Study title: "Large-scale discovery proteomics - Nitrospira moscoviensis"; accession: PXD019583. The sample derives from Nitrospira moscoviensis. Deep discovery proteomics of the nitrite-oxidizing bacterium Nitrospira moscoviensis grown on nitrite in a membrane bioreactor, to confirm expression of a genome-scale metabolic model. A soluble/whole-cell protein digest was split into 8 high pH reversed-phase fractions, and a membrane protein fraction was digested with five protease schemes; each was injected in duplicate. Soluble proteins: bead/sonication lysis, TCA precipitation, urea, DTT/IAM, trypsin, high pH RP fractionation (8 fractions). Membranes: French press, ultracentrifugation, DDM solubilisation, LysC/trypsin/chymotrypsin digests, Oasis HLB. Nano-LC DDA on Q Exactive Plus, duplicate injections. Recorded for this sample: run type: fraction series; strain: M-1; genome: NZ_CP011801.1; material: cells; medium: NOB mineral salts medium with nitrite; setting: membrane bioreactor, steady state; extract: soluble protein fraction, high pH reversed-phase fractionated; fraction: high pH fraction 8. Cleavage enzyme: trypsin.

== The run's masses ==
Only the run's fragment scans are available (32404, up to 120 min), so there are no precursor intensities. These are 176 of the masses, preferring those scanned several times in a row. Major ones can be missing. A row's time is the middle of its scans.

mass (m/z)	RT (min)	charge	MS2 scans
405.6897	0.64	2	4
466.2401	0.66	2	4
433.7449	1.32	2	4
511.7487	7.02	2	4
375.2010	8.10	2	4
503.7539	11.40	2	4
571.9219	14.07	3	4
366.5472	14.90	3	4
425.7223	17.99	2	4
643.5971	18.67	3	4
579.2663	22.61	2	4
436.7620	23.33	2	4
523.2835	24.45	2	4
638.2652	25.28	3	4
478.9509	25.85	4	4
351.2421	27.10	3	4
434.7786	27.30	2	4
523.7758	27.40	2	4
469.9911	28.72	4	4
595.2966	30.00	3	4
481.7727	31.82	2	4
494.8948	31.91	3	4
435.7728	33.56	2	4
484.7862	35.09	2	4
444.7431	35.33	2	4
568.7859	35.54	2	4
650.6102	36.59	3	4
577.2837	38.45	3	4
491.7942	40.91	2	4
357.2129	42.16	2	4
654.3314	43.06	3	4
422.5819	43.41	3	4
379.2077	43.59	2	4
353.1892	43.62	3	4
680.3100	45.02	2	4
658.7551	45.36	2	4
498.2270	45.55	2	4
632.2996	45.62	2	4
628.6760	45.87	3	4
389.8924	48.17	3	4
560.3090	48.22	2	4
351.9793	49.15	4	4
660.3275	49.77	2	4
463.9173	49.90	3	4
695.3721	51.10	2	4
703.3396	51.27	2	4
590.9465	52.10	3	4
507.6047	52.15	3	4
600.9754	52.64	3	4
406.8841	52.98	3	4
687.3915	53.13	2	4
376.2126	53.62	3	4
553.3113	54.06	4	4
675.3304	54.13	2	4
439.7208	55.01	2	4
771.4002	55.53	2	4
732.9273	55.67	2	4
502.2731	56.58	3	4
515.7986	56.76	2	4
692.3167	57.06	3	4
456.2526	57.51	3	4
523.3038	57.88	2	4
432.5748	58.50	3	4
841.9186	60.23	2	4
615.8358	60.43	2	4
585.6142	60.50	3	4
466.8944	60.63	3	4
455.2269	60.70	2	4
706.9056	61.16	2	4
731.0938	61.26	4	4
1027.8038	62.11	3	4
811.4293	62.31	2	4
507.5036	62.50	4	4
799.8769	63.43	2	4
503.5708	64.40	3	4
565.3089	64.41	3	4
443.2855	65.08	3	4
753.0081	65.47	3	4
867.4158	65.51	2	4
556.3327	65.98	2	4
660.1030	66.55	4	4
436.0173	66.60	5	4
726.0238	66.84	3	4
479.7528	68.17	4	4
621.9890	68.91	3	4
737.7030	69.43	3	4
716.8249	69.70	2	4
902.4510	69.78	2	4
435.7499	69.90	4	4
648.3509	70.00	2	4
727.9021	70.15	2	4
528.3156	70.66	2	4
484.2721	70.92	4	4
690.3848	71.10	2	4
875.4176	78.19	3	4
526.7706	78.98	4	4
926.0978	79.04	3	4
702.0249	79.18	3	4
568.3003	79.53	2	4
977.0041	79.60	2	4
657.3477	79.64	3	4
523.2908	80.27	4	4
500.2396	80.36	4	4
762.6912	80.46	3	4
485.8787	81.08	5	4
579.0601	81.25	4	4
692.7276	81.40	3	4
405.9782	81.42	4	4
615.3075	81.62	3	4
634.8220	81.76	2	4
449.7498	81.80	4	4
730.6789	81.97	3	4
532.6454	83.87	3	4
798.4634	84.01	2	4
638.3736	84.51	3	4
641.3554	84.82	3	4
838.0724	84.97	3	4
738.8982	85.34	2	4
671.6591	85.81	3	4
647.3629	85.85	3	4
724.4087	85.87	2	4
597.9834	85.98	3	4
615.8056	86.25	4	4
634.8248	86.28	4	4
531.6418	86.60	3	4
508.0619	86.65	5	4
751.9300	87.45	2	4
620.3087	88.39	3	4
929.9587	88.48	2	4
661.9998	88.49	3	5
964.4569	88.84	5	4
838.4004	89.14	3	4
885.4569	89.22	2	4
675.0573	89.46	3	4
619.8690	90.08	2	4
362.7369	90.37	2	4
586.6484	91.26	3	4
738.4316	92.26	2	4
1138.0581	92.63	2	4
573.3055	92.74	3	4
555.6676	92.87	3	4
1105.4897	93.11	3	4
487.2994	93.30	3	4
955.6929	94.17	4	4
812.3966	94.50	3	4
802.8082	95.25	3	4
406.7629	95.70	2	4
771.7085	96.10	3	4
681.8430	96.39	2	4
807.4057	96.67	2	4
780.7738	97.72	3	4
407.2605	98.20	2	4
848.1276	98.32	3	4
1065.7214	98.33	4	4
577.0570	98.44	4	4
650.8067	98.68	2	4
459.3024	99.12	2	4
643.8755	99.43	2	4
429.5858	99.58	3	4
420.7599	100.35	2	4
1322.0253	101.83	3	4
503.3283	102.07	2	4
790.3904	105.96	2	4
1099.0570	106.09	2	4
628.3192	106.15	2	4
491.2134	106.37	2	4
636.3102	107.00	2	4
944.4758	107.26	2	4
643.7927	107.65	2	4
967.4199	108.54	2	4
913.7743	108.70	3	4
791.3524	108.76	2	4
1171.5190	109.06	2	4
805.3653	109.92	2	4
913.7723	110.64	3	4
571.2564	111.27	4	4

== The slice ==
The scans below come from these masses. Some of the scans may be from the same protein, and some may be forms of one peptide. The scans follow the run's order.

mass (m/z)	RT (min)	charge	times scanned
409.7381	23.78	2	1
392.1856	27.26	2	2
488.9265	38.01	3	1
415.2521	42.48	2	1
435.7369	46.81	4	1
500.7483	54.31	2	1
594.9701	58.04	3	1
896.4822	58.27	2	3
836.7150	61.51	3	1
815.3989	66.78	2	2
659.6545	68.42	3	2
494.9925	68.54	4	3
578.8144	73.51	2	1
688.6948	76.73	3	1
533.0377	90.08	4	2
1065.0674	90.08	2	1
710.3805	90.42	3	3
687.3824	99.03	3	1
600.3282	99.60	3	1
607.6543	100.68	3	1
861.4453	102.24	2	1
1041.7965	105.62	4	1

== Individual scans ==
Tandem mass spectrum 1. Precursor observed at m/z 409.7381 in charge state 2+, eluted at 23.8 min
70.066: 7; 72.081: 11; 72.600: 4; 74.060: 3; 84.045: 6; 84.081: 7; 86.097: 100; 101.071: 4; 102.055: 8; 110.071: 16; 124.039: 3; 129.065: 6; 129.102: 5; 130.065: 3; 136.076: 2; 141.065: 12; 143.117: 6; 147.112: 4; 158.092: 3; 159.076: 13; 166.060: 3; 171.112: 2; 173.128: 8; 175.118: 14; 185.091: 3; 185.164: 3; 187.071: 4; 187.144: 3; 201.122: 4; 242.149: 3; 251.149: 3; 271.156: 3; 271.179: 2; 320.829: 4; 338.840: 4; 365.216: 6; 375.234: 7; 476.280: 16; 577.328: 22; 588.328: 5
Matches: {"AGLTTSLR": "99%"}
From: Type 2 DNA topoisomerase 6 subunit A (top6A, A0A0K2GCU4)
Ions assigned:
70.066: 7 none; 72.081: 11 none; 72.600: 4 none; 74.060: 3 imm T; 84.045: 6 none; 84.081: 7 none; 86.097: 100 imm L/I; 101.071: 4 a2; 102.055: 8 none; 110.071: 16 none; 124.039: 3 none; 129.065: 6 b2; 129.102: 5 none; 130.065: 3 none; 136.076: 2 none; 141.065: 12 none; 143.117: 6 internal GL-CO; 147.112: 4 none; 158.092: 3 y1-NH3; 159.076: 13 none; 166.060: 3 none; 171.112: 2 internal GL; 173.128: 8 internal SL-CO; 175.118: 14 y1; 185.091: 3 none; 185.164: 3 none; 187.071: 4 none; 187.144: 3 none; 201.122: 4 internal SL; 242.149: 3 b3; 251.149: 3 none; 271.156: 3 none; 271.179: 2 y2-NH3; 320.829: 4 none; 338.840: 4 none; 365.216: 6 y7-H2O 2+; 375.234: 7 y3; 476.280: 16 y4; 577.328: 22 y5; 588.328: 5 none

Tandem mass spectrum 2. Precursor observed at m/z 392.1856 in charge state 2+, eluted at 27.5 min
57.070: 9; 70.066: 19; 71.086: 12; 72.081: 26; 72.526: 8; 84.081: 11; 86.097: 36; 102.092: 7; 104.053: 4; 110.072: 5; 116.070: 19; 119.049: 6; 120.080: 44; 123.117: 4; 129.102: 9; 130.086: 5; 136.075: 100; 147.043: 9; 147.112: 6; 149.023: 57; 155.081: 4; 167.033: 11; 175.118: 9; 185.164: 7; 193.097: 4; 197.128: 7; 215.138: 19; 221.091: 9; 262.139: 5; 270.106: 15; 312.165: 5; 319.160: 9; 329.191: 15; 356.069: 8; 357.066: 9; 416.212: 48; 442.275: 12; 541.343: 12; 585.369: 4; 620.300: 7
Matches: {"YGFPGDK": "99%"}
From: Elongation factor Tu (tufB, A0A0K2G9S8)
Ions assigned:
57.070: 9 none; 70.066: 19 imm P; 71.086: 12 none; 72.081: 26 none; 72.526: 8 none; 84.081: 11 imm K-NH3; 86.097: 36 none; 102.092: 7 none; 104.053: 4 none; 110.072: 5 none; 116.070: 19 none; 119.049: 6 none; 120.080: 44 imm F; 123.117: 4 none; 129.102: 9 y1-H2O; 130.086: 5 y1-NH3; 136.075: 100 imm Y; 147.043: 9 none; 147.112: 6 y1; 149.023: 57 none; 155.081: 4 internal PG; 167.033: 11 none; 175.118: 9 none; 185.164: 7 none; 193.097: 4 a2; 197.128: 7 none; 215.138: 19 none; 221.091: 9 b2; 262.139: 5 y2; 270.106: 15 internal PGD; 312.165: 5 none; 319.160: 9 y3; 329.191: 15 none; 356.069: 8 none; 357.066: 9 none; 416.212: 48 y4; 442.275: 12 none; 541.343: 12 none; 585.369: 4 none; 620.300: 7 y6

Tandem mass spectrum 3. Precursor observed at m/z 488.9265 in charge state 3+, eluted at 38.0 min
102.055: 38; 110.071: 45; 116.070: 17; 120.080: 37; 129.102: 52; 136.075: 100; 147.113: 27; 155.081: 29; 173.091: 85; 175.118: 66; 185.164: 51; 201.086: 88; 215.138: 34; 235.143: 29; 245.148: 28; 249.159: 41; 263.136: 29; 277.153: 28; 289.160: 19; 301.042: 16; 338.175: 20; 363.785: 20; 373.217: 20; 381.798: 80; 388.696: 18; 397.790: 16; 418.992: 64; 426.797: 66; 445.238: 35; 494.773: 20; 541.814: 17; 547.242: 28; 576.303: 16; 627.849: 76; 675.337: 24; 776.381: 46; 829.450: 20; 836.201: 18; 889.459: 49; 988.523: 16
Matches: {"AEIYVLTKEEGGR": "99%"}
From: Elongation factor Tu (tufB, A0A0K2G9S8)
Ions assigned:
102.055: 38 imm E; 110.071: 45 none; 116.070: 17 none; 120.080: 37 none; 129.102: 52 none; 136.075: 100 imm Y; 147.113: 27 none; 155.081: 29 none; 173.091: 85 a2; 175.118: 66 y1; 185.164: 51 none; 201.086: 88 b2; 215.138: 34 internal LT; 235.143: 29 internal YV-CO; 245.148: 28 none; 249.159: 41 internal IY-CO; 263.136: 29 internal YV; 277.153: 28 internal IY; 289.160: 19 y3; 301.042: 16 none; 338.175: 20 y6 2+; 363.785: 20 none; 373.217: 20 none; 381.798: 80 none; 388.696: 18 y7 2+; 397.790: 16 none; 418.992: 64 none; 426.797: 66 none; 445.238: 35 y8 2+; 494.773: 20 y9 2+; 541.814: 17 none; 547.242: 28 y5; 576.303: 16 b5; 627.849: 76 none; 675.337: 24 y6; 776.381: 46 y7; 829.450: 20 none; 836.201: 18 none; 889.459: 49 y8; 988.523: 16 y9

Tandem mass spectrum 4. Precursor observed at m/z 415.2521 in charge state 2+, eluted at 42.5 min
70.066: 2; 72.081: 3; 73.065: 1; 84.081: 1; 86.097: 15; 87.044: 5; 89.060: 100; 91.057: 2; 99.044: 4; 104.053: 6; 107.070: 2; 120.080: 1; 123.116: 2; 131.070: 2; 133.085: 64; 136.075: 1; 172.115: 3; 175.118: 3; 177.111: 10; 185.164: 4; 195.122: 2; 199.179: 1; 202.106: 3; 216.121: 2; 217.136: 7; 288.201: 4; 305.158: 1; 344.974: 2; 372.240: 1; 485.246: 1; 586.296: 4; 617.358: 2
Matches: {"LVSAARGR": "90%"}
From: Glycosyl transferase, family 2 (NITMOv2_4083, A0A0K2GHR3)
Ions assigned:
70.066: 2 none; 72.081: 3 imm V; 73.065: 1 none; 84.081: 1 none; 86.097: 15 imm L/I; 87.044: 5 none; 89.060: 100 none; 91.057: 2 none; 99.044: 4 none; 104.053: 6 none; 107.070: 2 none; 120.080: 1 none; 123.116: 2 none; 131.070: 2 none; 133.085: 64 none; 136.075: 1 none; 172.115: 3 none; 175.118: 3 y1; 177.111: 10 none; 185.164: 4 a2; 195.122: 2 none; 199.179: 1 none; 202.106: 3 none; 216.121: 2 none; 217.136: 7 none; 288.201: 4 none; 305.158: 1 none; 344.974: 2 none; 372.240: 1 none; 485.246: 1 none; 586.296: 4 none; 617.358: 2 y6

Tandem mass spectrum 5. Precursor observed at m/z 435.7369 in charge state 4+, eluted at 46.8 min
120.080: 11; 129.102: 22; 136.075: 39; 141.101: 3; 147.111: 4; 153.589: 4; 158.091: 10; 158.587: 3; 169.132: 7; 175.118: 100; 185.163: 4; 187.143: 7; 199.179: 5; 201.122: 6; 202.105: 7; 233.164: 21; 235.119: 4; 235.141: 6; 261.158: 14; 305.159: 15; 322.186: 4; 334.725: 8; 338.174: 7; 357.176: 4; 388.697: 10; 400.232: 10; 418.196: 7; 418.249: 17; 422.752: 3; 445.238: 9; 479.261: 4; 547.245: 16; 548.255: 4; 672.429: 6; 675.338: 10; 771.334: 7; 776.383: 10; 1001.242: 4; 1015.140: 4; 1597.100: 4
Compared with scan 3, this peptide measures about 275.16 Da heavier. Recurring here: that scan's y1, y5, y6, y6 2+, y7, y7 2+ and y8 2+.
Matches: {"FKAEIYVLTKEEGGR": "90%"}
From: Elongation factor Tu (tufB, A0A0K2G9S8)
Ions assigned:
120.080: 11 imm F; 129.102: 22 none; 136.075: 39 imm Y; 141.101: 3 none; 147.111: 4 none; 153.589: 4 none; 158.091: 10 y1-NH3; 158.587: 3 none; 169.132: 7 none; 175.118: 100 y1; 185.163: 4 none; 187.143: 7 none; 199.179: 5 none; 201.122: 6 none; 202.105: 7 none; 233.164: 21 none; 235.119: 4 none; 235.141: 6 none; 261.158: 14 none; 305.159: 15 none; 322.186: 4 none; 334.725: 8 none; 338.174: 7 y6 2+; 357.176: 4 none; 388.697: 10 y7 2+; 400.232: 10 none; 418.196: 7 none; 418.249: 17 none; 422.752: 3 none; 445.238: 9 y8 2+; 479.261: 4 none; 547.245: 16 y5; 548.255: 4 none; 672.429: 6 none; 675.338: 10 y6; 771.334: 7 none; 776.383: 10 y7; 1001.242: 4 none; 1015.140: 4 none; 1597.100: 4 none

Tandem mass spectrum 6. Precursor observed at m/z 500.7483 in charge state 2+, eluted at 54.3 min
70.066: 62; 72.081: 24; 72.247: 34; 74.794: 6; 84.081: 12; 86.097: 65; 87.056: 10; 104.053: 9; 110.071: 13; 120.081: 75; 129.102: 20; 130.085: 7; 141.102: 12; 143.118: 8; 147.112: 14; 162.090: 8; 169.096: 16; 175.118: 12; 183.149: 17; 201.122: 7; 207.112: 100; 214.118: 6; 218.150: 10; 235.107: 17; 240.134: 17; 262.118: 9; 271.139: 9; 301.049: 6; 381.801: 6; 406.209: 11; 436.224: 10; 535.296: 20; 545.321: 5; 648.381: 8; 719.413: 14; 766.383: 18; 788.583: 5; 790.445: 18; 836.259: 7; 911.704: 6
Matches: {"SFFNVGMAK": "99%"}
From: Type 2 DNA topoisomerase 6 subunit A (top6A, A0A0K2GCU4)
Ions assigned:
70.066: 62 none; 72.081: 24 imm V; 72.247: 34 none; 74.794: 6 none; 84.081: 12 imm K-NH3; 86.097: 65 none; 87.056: 10 imm N; 104.053: 9 imm M; 110.071: 13 none; 120.081: 75 imm F; 129.102: 20 y1-H2O; 130.085: 7 y1-NH3; 141.102: 12 none; 143.118: 8 none; 147.112: 14 y1; 162.090: 8 none; 169.096: 16 none; 175.118: 12 none; 183.149: 17 none; 201.122: 7 y2-NH3; 207.112: 100 a2; 214.118: 6 none; 218.150: 10 y2; 235.107: 17 b2; 240.134: 17 none; 262.118: 9 none; 271.139: 9 internal NVG; 301.049: 6 none; 381.801: 6 none; 406.209: 11 y4; 436.224: 10 none; 535.296: 20 none; 545.321: 5 none; 648.381: 8 none; 719.413: 14 none; 766.383: 18 y7; 788.583: 5 none; 790.445: 18 none; 836.259: 7 none; 911.704: 6 none

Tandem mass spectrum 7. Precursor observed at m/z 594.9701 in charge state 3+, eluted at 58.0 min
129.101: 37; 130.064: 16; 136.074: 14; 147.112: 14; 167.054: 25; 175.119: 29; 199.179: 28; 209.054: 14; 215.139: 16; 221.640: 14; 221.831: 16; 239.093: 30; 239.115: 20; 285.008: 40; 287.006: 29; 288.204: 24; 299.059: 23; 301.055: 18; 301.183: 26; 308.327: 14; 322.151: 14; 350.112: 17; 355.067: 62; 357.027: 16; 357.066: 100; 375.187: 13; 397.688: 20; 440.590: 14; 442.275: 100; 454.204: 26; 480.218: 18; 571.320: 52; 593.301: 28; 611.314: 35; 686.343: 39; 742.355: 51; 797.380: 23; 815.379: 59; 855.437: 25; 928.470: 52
Matches: {"HTTASIMIIEDEPGIR": "99%"}
From: YjbQ family protein (NITMOv2_0798, A0A0K2G8E6)
Ions assigned:
129.101: 37 none; 130.064: 16 none; 136.074: 14 none; 147.112: 14 none; 167.054: 25 none; 175.119: 29 y1; 199.179: 28 none; 209.054: 14 none; 215.139: 16 none; 221.640: 14 y4 2+; 221.831: 16 none; 239.093: 30 none; 239.115: 20 b2; 285.008: 40 none; 287.006: 29 none; 288.204: 24 y2; 299.059: 23 none; 301.055: 18 none; 301.183: 26 none; 308.327: 14 none; 322.151: 14 b3-H2O; 350.112: 17 none; 355.067: 62 none; 357.027: 16 none; 357.066: 100 none; 375.187: 13 none; 397.688: 20 none; 440.590: 14 none; 442.275: 100 y4; 454.204: 26 none; 480.218: 18 b5-H2O; 571.320: 52 y5; 593.301: 28 b6-H2O; 611.314: 35 b6; 686.343: 39 y6; 742.355: 51 b7; 797.380: 23 y7-H2O; 815.379: 59 y7; 855.437: 25 b8; 928.470: 52 y8

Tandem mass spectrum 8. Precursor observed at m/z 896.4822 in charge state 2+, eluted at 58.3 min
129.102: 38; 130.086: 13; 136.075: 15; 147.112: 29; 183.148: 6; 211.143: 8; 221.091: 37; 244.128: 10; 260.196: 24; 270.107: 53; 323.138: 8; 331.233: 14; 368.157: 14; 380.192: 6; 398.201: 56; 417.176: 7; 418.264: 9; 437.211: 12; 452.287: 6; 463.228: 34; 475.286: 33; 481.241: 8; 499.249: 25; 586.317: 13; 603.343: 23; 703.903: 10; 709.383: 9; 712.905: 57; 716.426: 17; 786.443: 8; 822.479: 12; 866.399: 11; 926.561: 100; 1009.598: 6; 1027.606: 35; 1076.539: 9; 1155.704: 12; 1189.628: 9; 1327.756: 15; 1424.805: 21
Against scan 2, this peptide measures about 1008.59 Da heavier. Shared peaks include scan 2's b2 and y1. Shifted by that mass: scan 2's y3 to 1327.756 (y13 here), y4 to 1424.805 (y14 here).
Matches: {"YGFPGDKTPIIQGSALK": "99%"}
From: Elongation factor Tu (tufB, A0A0K2G9S8)
Ions assigned:
129.102: 38 y1-H2O; 130.086: 13 y1-NH3; 136.075: 15 imm Y; 147.112: 29 y1; 183.148: 6 internal PI-CO; 211.143: 8 internal PI; 221.091: 37 b2; 244.128: 10 internal DK; 260.196: 24 y2; 270.107: 53 internal PGD; 323.138: 8 none; 331.233: 14 y3; 368.157: 14 b3; 380.192: 6 none; 398.201: 56 internal PGDK; 417.176: 7 internal FPGD; 418.264: 9 y4; 437.211: 12 none; 452.287: 6 internal PIIQ; 463.228: 34 none; 475.286: 33 y5; 481.241: 8 none; 499.249: 25 internal PGDKT; 586.317: 13 y6-NH3; 603.343: 23 y6; 703.903: 10 y14-H2O 2+; 709.383: 9 none; 712.905: 57 y14 2+; 716.426: 17 y7; 786.443: 8 y15 2+; 822.479: 12 none; 866.399: 11 b8; 926.561: 100 y9; 1009.598: 6 y10-H2O; 1027.606: 35 y10; 1076.539: 9 b10; 1155.704: 12 y11; 1189.628: 9 b11; 1327.756: 15 y13; 1424.805: 21 y14

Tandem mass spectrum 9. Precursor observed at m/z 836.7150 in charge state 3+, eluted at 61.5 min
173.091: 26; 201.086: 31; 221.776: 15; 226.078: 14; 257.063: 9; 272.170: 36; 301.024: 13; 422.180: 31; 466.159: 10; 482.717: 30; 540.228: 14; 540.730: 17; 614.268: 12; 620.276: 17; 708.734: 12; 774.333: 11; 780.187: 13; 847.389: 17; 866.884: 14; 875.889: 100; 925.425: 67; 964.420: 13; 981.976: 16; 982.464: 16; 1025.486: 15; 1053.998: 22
Matches: {"AENSGSIVGPVVFGDDGDRVDC[+57.0215]SR": "90%"}
From: Type 2 DNA topoisomerase 6 subunit A (top6A, A0A0K2GCU4)
Ions assigned:
173.091: 26 a2; 201.086: 31 b2; 221.776: 15 none; 226.078: 14 none; 257.063: 9 none; 272.170: 36 none; 301.024: 13 none; 422.180: 31 y3; 466.159: 10 none; 482.717: 30 y8 2+; 540.228: 14 y9 2+; 540.730: 17 y9 2+ isotope; 614.268: 12 none; 620.276: 17 none; 708.734: 12 none; 774.333: 11 none; 780.187: 13 none; 847.389: 17 y15 2+; 866.884: 14 y16-H2O 2+; 875.889: 100 y16 2+; 925.425: 67 y17 2+; 964.420: 13 y8; 981.976: 16 y18 2+; 982.464: 16 none; 1025.486: 15 y19 2+; 1053.998: 22 y20 2+

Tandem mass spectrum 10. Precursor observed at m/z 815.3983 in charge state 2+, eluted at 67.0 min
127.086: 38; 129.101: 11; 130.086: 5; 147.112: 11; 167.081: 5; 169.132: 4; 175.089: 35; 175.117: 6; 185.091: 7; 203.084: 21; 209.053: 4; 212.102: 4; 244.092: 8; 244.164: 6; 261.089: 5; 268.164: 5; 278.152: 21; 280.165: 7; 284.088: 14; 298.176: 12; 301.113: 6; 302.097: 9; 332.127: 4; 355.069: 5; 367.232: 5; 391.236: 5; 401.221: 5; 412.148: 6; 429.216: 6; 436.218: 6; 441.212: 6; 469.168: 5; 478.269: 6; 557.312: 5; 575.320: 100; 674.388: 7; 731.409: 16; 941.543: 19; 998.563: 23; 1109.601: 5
Matches: {"AMEGDQGPLGVPSIMK": "99%"}
From: Elongation factor Tu (tufB, A0A0K2G9S8)
Ions assigned:
127.086: 38 none; 129.101: 11 y1-H2O; 130.086: 5 y1-NH3; 147.112: 11 y1; 167.081: 5 internal PS-H2O; 169.132: 4 none; 175.089: 35 a2; 175.117: 6 none; 185.091: 7 internal PS; 203.084: 21 b2; 209.053: 4 none; 212.102: 4 none; 244.092: 8 internal DQ; 244.164: 6 none; 261.089: 5 internal ME; 268.164: 5 internal GPL; 278.152: 21 y2; 280.165: 7 internal PSI-H2O; 284.088: 14 internal EGD-H2O; 298.176: 12 internal PSI; 301.113: 6 internal GDQ; 302.097: 9 internal EGD; 332.127: 4 b3; 355.069: 5 none; 367.232: 5 internal PLGV; 391.236: 5 y3; 401.221: 5 none; 412.148: 6 none; 429.216: 6 internal PSIM; 436.218: 6 none; 441.212: 6 none; 469.168: 5 none; 478.269: 6 y4; 557.312: 5 y5-H2O; 575.320: 100 y5; 674.388: 7 y6; 731.409: 16 y7; 941.543: 19 y9; 998.563: 23 y10; 1109.601: 5 y11-NH3

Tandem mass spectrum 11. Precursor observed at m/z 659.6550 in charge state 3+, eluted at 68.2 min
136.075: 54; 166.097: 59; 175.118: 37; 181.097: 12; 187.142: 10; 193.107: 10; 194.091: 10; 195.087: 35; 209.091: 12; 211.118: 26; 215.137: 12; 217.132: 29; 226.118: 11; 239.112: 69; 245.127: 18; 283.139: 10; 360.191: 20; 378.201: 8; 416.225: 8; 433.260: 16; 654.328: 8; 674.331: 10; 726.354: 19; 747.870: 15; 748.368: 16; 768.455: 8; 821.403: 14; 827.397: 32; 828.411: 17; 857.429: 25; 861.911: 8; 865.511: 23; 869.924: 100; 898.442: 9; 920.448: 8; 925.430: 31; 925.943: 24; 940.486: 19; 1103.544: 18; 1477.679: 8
Matches: {"HTPFFNGYRPQFYFR": "99%"}
From: Elongation factor Tu (tufB, A0A0K2G9S8)
Ions assigned:
136.075: 54 imm Y; 166.097: 59 none; 175.118: 37 y1; 181.097: 12 none; 187.142: 10 none; 193.107: 10 none; 194.091: 10 none; 195.087: 35 none; 209.091: 12 none; 211.118: 26 a2; 215.137: 12 none; 217.132: 29 internal PF-CO; 226.118: 11 internal PQ; 239.112: 69 b2; 245.127: 18 internal PF; 283.139: 10 none; 360.191: 20 none; 378.201: 8 none; 416.225: 8 none; 433.260: 16 none; 654.328: 8 none; 674.331: 10 y10 2+; 726.354: 19 none; 747.870: 15 y11 2+; 748.368: 16 y11 2+ isotope; 768.455: 8 none; 821.403: 14 y12 2+; 827.397: 32 none; 828.411: 17 none; 857.429: 25 y6; 861.911: 8 none; 865.511: 23 none; 869.924: 100 y13 2+; 898.442: 9 none; 920.448: 8 y14 2+; 925.430: 31 none; 925.943: 24 none; 940.486: 19 none; 1103.544: 18 none; 1477.679: 8 y11-NH3
Likely interfering peptide: LTYLTFYGPSR, 2+, precursor 659.34. Ions: b2 215.137, b3 378.201, y4 416.225, y6 726.354, y7 827.397, y8 940.486, y9 1103.544

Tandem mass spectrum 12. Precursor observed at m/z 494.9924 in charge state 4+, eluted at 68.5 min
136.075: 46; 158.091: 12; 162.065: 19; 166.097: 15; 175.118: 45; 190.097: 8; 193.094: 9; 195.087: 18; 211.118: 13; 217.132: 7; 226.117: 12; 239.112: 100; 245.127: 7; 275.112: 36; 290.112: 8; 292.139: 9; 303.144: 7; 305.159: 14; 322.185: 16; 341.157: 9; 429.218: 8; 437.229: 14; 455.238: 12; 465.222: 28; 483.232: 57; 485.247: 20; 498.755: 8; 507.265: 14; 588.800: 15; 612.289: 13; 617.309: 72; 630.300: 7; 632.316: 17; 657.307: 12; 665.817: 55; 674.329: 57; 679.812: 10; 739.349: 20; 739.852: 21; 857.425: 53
Same neutral mass as scan 11, at another charge and at about the same time. Recurring here: scan 11's b2, y1, y6 and y10 2+.
Matches: {"HTPFFNGYRPQFYFR": "99%"}
From: Elongation factor Tu (tufB, A0A0K2G9S8)
Ions assigned:
136.075: 46 imm Y; 158.091: 12 y1-NH3; 162.065: 19 none; 166.097: 15 none; 175.118: 45 y1; 190.097: 8 none; 193.094: 9 none; 195.087: 18 none; 211.118: 13 a2; 217.132: 7 internal PF-CO; 226.117: 12 internal PQ; 239.112: 100 b2; 245.127: 7 internal PF; 275.112: 36 none; 290.112: 8 none; 292.139: 9 none; 303.144: 7 none; 305.159: 14 y2-NH3; 322.185: 16 y2; 341.157: 9 none; 429.218: 8 y6 2+; 437.229: 14 none; 455.238: 12 a4; 465.222: 28 b4-H2O; 483.232: 57 b4; 485.247: 20 y3; 498.755: 8 y7-NH3 2+; 507.265: 14 y7 2+; 588.800: 15 y8 2+; 612.289: 13 b5-H2O; 617.309: 72 y9 2+; 630.300: 7 b5; 632.316: 17 y4; 657.307: 12 none; 665.817: 55 y10-NH3 2+; 674.329: 57 y10 2+; 679.812: 10 none; 739.349: 20 y11-NH3 2+; 739.852: 21 y11-NH3 2+ isotope; 857.425: 53 y6

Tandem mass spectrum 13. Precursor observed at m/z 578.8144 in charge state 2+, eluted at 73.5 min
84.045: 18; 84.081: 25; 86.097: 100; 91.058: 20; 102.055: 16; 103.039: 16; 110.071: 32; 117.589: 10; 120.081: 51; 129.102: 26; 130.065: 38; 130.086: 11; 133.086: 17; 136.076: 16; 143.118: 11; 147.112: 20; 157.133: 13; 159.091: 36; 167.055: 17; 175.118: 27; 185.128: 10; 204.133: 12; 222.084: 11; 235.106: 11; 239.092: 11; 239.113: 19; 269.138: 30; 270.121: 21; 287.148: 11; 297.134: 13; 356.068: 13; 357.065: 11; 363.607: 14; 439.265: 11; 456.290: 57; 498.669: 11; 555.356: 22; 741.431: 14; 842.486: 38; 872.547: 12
Matches: {"QWTWVPLAR": "99%"}
From: Biosynthetic peptidoglycan transglycosylase (mtgA, A0A0K2GK69)
Ions assigned:
84.045: 18 imm Q-NH3; 84.081: 25 none; 86.097: 100 imm L/I; 91.058: 20 none; 102.055: 16 none; 103.039: 16 none; 110.071: 32 none; 117.589: 10 none; 120.081: 51 none; 129.102: 26 none; 130.065: 38 none; 130.086: 11 none; 133.086: 17 none; 136.076: 16 none; 143.118: 11 none; 147.112: 20 none; 157.133: 13 none; 159.091: 36 imm W; 167.055: 17 none; 175.118: 27 y1; 185.128: 10 none; 204.133: 12 none; 222.084: 11 none; 235.106: 11 none; 239.092: 11 none; 239.113: 19 none; 269.138: 30 none; 270.121: 21 none; 287.148: 11 a2; 297.134: 13 b2-H2O; 356.068: 13 none; 357.065: 11 none; 363.607: 14 none; 439.265: 11 y4-NH3; 456.290: 57 y4; 498.669: 11 none; 555.356: 22 y5; 741.431: 14 y6; 842.486: 38 y7; 872.547: 12 none

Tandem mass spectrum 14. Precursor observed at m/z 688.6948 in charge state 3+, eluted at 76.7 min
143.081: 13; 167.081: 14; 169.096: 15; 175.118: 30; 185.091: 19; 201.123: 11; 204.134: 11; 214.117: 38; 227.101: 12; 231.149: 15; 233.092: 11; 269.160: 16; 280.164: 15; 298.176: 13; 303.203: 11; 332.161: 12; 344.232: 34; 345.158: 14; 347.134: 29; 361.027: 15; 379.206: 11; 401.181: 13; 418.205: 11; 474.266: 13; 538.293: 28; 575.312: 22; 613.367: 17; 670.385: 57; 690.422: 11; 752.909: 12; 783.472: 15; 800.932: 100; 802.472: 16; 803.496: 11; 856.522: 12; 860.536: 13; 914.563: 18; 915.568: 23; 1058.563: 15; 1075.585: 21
Matches: {"GGYSVPSIVEPEYLEIRR": "60%"}
From: Type 2 DNA topoisomerase 6 subunit A (top6A, A0A0K2GCU4), if the peptide is right
Ions assigned:
143.081: 13 none; 167.081: 14 none; 169.096: 15 none; 175.118: 30 y1; 185.091: 19 none; 201.123: 11 none; 204.134: 11 none; 214.117: 38 none; 227.101: 12 none; 231.149: 15 none; 233.092: 11 none; 269.160: 16 none; 280.164: 15 internal PSI-H2O; 298.176: 13 internal PSI; 303.203: 11 none; 332.161: 12 none; 344.232: 34 none; 345.158: 14 none; 347.134: 29 b4-H2O; 361.027: 15 none; 379.206: 11 none; 401.181: 13 none; 418.205: 11 none; 474.266: 13 none; 538.293: 28 y8 2+; 575.312: 22 none; 613.367: 17 none; 670.385: 57 none; 690.422: 11 none; 752.909: 12 none; 783.472: 15 none; 800.932: 100 y13 2+; 802.472: 16 none; 803.496: 11 none; 856.522: 12 none; 860.536: 13 none; 914.563: 18 none; 915.568: 23 none; 1058.563: 15 y8-NH3; 1075.585: 21 y8
Likely interfering peptide: IQHVVLLGMGGSSLGPEVLR, 3+, precursor 688.05. Ions: b3 379.206, y5 613.367, y6 670.385, y7 783.472, b8 860.536

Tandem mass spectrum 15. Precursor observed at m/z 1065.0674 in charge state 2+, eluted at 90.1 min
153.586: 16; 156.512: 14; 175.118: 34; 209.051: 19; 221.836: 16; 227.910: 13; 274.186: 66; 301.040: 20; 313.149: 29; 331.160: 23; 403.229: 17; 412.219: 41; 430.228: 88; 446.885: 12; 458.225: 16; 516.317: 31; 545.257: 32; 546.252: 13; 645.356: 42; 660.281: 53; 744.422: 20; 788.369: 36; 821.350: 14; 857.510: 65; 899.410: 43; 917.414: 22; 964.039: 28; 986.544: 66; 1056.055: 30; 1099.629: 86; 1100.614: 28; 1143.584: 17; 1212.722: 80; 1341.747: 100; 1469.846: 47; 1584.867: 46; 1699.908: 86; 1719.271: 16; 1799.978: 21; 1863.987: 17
Matches: {"SDKVDDKELLELVELEVR": "99%"}
From: Elongation factor Tu (tufB, A0A0K2G9S8)
Ions assigned:
153.586: 16 none; 156.512: 14 none; 175.118: 34 y1; 209.051: 19 none; 221.836: 16 none; 227.910: 13 none; 274.186: 66 y2; 301.040: 20 none; 313.149: 29 b3-H2O; 331.160: 23 b3; 403.229: 17 y3; 412.219: 41 b4-H2O; 430.228: 88 b4; 446.885: 12 none; 458.225: 16 internal DKVD; 516.317: 31 y4; 545.257: 32 b5; 546.252: 13 none; 645.356: 42 y5; 660.281: 53 b6; 744.422: 20 y6; 788.369: 36 b7; 821.350: 14 none; 857.510: 65 y7; 899.410: 43 b8-H2O; 917.414: 22 b8; 964.039: 28 y16 2+; 986.544: 66 y8; 1056.055: 30 parent-H2O 2+; 1099.629: 86 y9; 1100.614: 28 none; 1143.584: 17 b10; 1212.722: 80 y10; 1341.747: 100 y11; 1469.846: 47 y12; 1584.867: 46 y13; 1699.908: 86 y14; 1719.271: 16 none; 1799.978: 21 none; 1863.987: 17 none

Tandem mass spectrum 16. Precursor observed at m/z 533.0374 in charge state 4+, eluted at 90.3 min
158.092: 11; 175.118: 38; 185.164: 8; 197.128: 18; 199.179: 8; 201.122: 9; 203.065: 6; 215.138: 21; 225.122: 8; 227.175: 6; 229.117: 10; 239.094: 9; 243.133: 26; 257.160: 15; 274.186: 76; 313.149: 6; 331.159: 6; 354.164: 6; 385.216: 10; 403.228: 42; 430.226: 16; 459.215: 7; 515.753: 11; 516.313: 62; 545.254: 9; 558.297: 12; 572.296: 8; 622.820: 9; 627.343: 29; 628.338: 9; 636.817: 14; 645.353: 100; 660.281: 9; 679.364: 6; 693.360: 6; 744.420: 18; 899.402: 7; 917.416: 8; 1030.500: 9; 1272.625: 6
Same neutral mass as scan 15, in a different charge state and at about the same time. Shared peaks include scan 15's b6, b8, y1, y2, y3, y4, y5 and y6.
Matches: {"SDKVDDKELLELVELEVR": "99%"}
From: Elongation factor Tu (tufB, A0A0K2G9S8)
Ions assigned:
158.092: 11 y1-NH3; 175.118: 38 y1; 185.164: 8 none; 197.128: 18 none; 199.179: 8 internal LL-CO; 201.122: 9 internal VE-CO; 203.065: 6 b2; 215.138: 21 internal EL-CO; 225.122: 8 internal EL-H2O; 227.175: 6 internal LL; 229.117: 10 internal VE; 239.094: 9 none; 243.133: 26 internal EL; 257.160: 15 y2-NH3; 274.186: 76 y2; 313.149: 6 b3-H2O; 331.159: 6 b3; 354.164: 6 none; 385.216: 10 y3-H2O; 403.228: 42 y3; 430.226: 16 b4; 459.215: 7 b8 2+; 515.753: 11 b9 2+; 516.313: 62 y4; 545.254: 9 b5; 558.297: 12 none; 572.296: 8 b10 2+; 622.820: 9 none; 627.343: 29 y5-H2O; 628.338: 9 none; 636.817: 14 b11 2+; 645.353: 100 y5; 660.281: 9 b6; 679.364: 6 none; 693.360: 6 b12 2+; 744.420: 18 y6; 899.402: 7 b8-H2O; 917.416: 8 b8; 1030.500: 9 b9; 1272.625: 6 b11

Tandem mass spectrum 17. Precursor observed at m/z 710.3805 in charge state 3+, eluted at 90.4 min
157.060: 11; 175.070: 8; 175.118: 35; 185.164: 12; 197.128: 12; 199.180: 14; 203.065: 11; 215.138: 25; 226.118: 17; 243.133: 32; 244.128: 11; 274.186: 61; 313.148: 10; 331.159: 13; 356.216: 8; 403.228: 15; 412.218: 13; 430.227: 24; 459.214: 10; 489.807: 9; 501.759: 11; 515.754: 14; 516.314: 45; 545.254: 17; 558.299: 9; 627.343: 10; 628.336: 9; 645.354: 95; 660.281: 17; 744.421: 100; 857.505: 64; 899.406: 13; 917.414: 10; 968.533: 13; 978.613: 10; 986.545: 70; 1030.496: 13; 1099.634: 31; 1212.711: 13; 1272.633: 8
Same neutral mass as scan 15, in a different charge state and at about the same time. The peaks in common include that scan's y3, y4, y5, y6, y7, y8, y9 and y10.
Matches: {"SDKVDDKELLELVELEVR": "99%"}
From: Elongation factor Tu (tufB, A0A0K2G9S8)
Ions assigned:
157.060: 11 none; 175.070: 8 a2; 175.118: 35 y1; 185.164: 12 none; 197.128: 12 none; 199.180: 14 none; 203.065: 11 b2; 215.138: 25 internal EL-CO; 226.118: 17 none; 243.133: 32 internal EL; 244.128: 11 internal DK; 274.186: 61 y2; 313.148: 10 b3-H2O; 331.159: 13 b3; 356.216: 8 internal ELL; 403.228: 15 y3; 412.218: 13 b4-H2O; 430.227: 24 b4; 459.214: 10 b8 2+; 489.807: 9 none; 501.759: 11 none; 515.754: 14 b9 2+; 516.314: 45 y4; 545.254: 17 b5; 558.299: 9 none; 627.343: 10 y5-H2O; 628.336: 9 none; 645.354: 95 y5; 660.281: 17 b6; 744.421: 100 y6; 857.505: 64 y7; 899.406: 13 b8-H2O; 917.414: 10 b8; 968.533: 13 y8-H2O; 978.613: 10 none; 986.545: 70 y8; 1030.496: 13 b9; 1099.634: 31 y9; 1212.711: 13 y10; 1272.633: 8 b11

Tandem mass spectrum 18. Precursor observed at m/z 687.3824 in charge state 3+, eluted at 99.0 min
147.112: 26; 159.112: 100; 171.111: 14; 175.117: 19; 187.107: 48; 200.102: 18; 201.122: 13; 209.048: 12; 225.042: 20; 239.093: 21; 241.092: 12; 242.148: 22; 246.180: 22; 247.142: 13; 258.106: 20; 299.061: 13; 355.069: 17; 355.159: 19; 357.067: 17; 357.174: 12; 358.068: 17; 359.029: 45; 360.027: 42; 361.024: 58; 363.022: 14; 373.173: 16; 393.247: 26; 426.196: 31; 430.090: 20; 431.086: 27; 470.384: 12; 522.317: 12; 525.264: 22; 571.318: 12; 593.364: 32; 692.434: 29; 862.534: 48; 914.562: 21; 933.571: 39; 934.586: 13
Matches: {"SVADAVAQSGLQAGLVTVFVK": "90%"}
From: YjbQ family protein (NITMOv2_0798, A0A0K2G8E6)
Ions assigned:
147.112: 26 y1; 159.112: 100 a2; 171.111: 14 internal VA; 175.117: 19 none; 187.107: 48 b2; 200.102: 18 internal AQ; 201.122: 13 internal VT; 209.048: 12 none; 225.042: 20 none; 239.093: 21 none; 241.092: 12 none; 242.148: 22 internal LQ; 246.180: 22 y2; 247.142: 13 internal VF; 258.106: 20 internal ADA; 299.061: 13 none; 355.069: 17 none; 355.159: 19 b4-H2O; 357.067: 17 none; 357.174: 12 internal VADA; 358.068: 17 none; 359.029: 45 none; 360.027: 42 none; 361.024: 58 none; 363.022: 14 none; 373.173: 16 b4; 393.247: 26 y3; 426.196: 31 b5-H2O; 430.090: 20 none; 431.086: 27 none; 470.384: 12 none; 522.317: 12 y10-H2O 2+; 525.264: 22 b6-H2O; 571.318: 12 none; 593.364: 32 y5; 692.434: 29 y6; 862.534: 48 y8; 914.562: 21 none; 933.571: 39 y9; 934.586: 13 none

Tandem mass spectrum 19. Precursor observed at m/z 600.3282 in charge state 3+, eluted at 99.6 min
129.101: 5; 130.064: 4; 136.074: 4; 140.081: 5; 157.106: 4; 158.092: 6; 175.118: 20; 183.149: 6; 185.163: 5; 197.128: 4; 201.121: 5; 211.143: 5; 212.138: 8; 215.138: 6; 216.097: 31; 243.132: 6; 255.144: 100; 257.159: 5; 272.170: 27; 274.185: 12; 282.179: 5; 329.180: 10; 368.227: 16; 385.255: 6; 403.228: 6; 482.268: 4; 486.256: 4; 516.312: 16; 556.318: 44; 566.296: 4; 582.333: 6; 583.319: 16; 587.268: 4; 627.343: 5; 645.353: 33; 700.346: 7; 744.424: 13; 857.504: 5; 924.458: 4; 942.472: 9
Against scan 17, this peptide measures about 330.16 Da lighter. Recurring here: that scan's y1, y2, y3, y4, y5, y6 and y7. Moved by the same mass: that scan's b8 to 587.268 (b5 here), b9 to 700.346 (b6 here), b11 to 942.472 (b8 here).
Matches: {"VDDKELLELVELEVR": "99%"}
From: Elongation factor Tu (tufB, A0A0K2G9S8)
Ions assigned:
129.101: 5 none; 130.064: 4 none; 136.074: 4 none; 140.081: 5 none; 157.106: 4 y1-H2O; 158.092: 6 y1-NH3; 175.118: 20 y1; 183.149: 6 none; 185.163: 5 none; 197.128: 4 none; 201.121: 5 none; 211.143: 5 none; 212.138: 8 none; 215.138: 6 none; 216.097: 31 none; 243.132: 6 none; 255.144: 100 none; 257.159: 5 y2-NH3; 272.170: 27 none; 274.185: 12 y2; 282.179: 5 none; 329.180: 10 none; 368.227: 16 none; 385.255: 6 none; 403.228: 6 y3; 482.268: 4 none; 486.256: 4 internal DKEL; 516.312: 16 y4; 556.318: 44 none; 566.296: 4 none; 582.333: 6 none; 583.319: 16 none; 587.268: 4 b5; 627.343: 5 y5-H2O; 645.353: 33 y5; 700.346: 7 b6; 744.424: 13 y6; 857.504: 5 y7; 924.458: 4 b8-H2O; 942.472: 9 b8

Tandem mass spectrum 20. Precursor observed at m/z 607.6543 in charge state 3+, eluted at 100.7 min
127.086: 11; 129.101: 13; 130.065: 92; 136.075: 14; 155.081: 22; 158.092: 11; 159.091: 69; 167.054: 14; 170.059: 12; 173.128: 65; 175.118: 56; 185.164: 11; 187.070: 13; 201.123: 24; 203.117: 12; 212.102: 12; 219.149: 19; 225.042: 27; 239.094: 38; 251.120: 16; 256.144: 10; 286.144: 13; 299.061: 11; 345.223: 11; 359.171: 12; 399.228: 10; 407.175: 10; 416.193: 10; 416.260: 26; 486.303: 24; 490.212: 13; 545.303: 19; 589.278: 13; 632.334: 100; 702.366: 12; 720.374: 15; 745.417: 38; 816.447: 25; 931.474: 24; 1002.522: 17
Matches: {"FMQTVLVADALSELQR": "99%"}
From: Type 2 DNA topoisomerase 6 subunit A (top6A, A0A0K2GCU4)
Ions assigned:
127.086: 11 none; 129.101: 13 none; 130.065: 92 none; 136.075: 14 none; 155.081: 22 none; 158.092: 11 y1-NH3; 159.091: 69 none; 167.054: 14 none; 170.059: 12 none; 173.128: 65 internal TV-CO; 175.118: 56 y1; 185.164: 11 none; 187.070: 13 internal AD; 201.123: 24 internal TV; 203.117: 12 none; 212.102: 12 none; 219.149: 19 none; 225.042: 27 none; 239.094: 38 none; 251.120: 16 a2; 256.144: 10 none; 286.144: 13 none; 299.061: 11 none; 345.223: 11 none; 359.171: 12 none; 399.228: 10 none; 407.175: 10 b3; 416.193: 10 none; 416.260: 26 y3; 486.303: 24 none; 490.212: 13 b4-H2O; 545.303: 19 y4; 589.278: 13 b5-H2O; 632.334: 100 y5; 702.366: 12 b6-H2O; 720.374: 15 b6; 745.417: 38 y6; 816.447: 25 y7; 931.474: 24 y8; 1002.522: 17 y9

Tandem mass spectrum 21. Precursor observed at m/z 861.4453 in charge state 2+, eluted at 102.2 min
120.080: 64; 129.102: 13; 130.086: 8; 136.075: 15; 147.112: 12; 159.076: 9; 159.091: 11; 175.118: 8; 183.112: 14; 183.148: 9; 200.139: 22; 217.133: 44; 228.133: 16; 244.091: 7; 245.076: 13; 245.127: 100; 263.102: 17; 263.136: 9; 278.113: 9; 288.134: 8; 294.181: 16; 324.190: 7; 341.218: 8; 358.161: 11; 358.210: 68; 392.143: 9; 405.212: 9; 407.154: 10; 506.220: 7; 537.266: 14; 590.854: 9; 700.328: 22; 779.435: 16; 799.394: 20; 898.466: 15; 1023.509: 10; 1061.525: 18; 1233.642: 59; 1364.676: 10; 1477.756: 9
Matches: {"PFLMPIEDVFTISGR": "90%"}
From: Elongation factor Tu (tufB, A0A0K2G9S8)
Ions assigned:
120.080: 64 imm F; 129.102: 13 none; 130.086: 8 none; 136.075: 15 none; 147.112: 12 none; 159.076: 9 none; 159.091: 11 none; 175.118: 8 y1; 183.112: 14 none; 183.148: 9 none; 200.139: 22 none; 217.133: 44 a2; 228.133: 16 none; 244.091: 7 none; 245.076: 13 internal ED; 245.127: 100 b2; 263.102: 17 none; 263.136: 9 none; 278.113: 9 none; 288.134: 8 none; 294.181: 16 none; 324.190: 7 none; 341.218: 8 none; 358.161: 11 internal IED; 358.210: 68 b3; 392.143: 9 none; 405.212: 9 none; 407.154: 10 none; 506.220: 7 none; 537.266: 14 none; 590.854: 9 none; 700.328: 22 none; 779.435: 16 y7; 799.394: 20 none; 898.466: 15 none; 1023.509: 10 y9; 1061.525: 18 none; 1233.642: 59 y11; 1364.676: 10 y12; 1477.756: 9 y13

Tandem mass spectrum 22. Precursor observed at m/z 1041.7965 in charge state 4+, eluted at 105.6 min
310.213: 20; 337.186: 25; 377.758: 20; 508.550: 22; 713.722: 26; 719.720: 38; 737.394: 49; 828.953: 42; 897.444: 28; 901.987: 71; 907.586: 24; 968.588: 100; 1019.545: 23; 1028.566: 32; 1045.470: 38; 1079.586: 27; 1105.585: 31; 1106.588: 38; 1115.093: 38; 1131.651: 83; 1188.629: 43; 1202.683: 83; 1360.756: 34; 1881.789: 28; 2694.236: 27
Matches: {"KAEAYLTSITDHLVIFPGVTAFVEEASAAYPLAIASGALR at M+1": "60%"}
From: Putative beta-phosphoglucomutase (NITMOv2_1428, A0A0K2GA83), if the peptide is right
Ions assigned:
310.213: 20 none; 337.186: 25 none; 377.758: 20 none; 508.550: 22 none; 713.722: 26 none; 719.720: 38 b20 3+; 737.394: 49 none; 828.953: 42 none; 897.444: 28 none; 901.987: 71 b16 2+; 907.586: 24 none; 968.588: 100 y10; 1019.545: 23 b19-H2O 2+; 1028.566: 32 b19 2+; 1045.470: 38 none; 1079.586: 27 none; 1105.585: 31 b21-H2O 2+; 1106.588: 38 none; 1115.093: 38 none; 1131.651: 83 y11; 1188.629: 43 none; 1202.683: 83 y12; 1360.756: 34 y14; 1881.789: 28 none; 2694.236: 27 none

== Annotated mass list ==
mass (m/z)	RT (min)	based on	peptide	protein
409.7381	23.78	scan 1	AGLTTSLR	top6A
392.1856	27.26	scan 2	YGFPGDK	tufB
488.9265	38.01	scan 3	AEIYVLTKEEGGR	tufB
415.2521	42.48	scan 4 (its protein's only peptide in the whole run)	LVSAARGR	Glycosyl transferase, family 2 (A0A0K2GHR3) (rests on one peptide)
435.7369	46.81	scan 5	FKAEIYVLTKEEGGR	tufB
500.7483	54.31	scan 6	SFFNVGMAK	top6A
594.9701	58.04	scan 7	HTTASIMIIEDEPGIR	YjbQ family protein (A0A0K2G8E6)
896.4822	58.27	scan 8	YGFPGDKTPIIQGSALK	tufB
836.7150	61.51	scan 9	AENSGSIVGPVVFGDDGDRVDC[+57.0215]SR	top6A
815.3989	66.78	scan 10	AMEGDQGPLGVPSIMK	tufB
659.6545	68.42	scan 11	HTPFFNGYRPQFYFR	tufB
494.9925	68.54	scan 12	HTPFFNGYRPQFYFR	tufB
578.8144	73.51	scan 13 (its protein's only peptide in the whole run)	QWTWVPLAR	mtgA (rests on one peptide)
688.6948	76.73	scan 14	GGYSVPSIVEPEYLEIRR (uncertain)	top6A, if the peptide is right
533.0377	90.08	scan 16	SDKVDDKELLELVELEVR	tufB
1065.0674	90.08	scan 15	SDKVDDKELLELVELEVR	tufB
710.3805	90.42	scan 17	SDKVDDKELLELVELEVR	tufB
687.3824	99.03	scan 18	SVADAVAQSGLQAGLVTVFVK	YjbQ family protein (A0A0K2G8E6)
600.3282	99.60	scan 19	VDDKELLELVELEVR	tufB
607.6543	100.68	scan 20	FMQTVLVADALSELQR	top6A
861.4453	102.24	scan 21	PFLMPIEDVFTISGR	tufB
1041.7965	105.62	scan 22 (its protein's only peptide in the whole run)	KAEAYLTSITDHLVIFPGVTAFVEEASAAYPLAIASGALR at M+1 (uncertain)	Putative beta-phosphoglucomutase (A0A0K2GA83), if the peptide is right (rests on one peptide)

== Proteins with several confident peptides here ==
- Scans 1, 6, 9 and 20: 4 peptides of Type 2 DNA topoisomerase 6 subunit A (top6A, A0A0K2GCU4). These scans cover residues 63-71, 73-96 and 142-165 of its 367 residues. Scan 14 may belong here too.
- Scans 2, 3, 5, 8, 10, 11, 12, 15, 16, 17, 19 and 21: 9 peptides of Elongation factor Tu (tufB, A0A0K2G9S8). These scans cover residues 143-160, 166-198, 217-231 and 312-341 of its 401 residues.
- Scans 7 and 18: 2 peptides of YjbQ family protein (NITMOv2_0798, A0A0K2G8E6). These scans cover residues 24-60 of its 140 residues.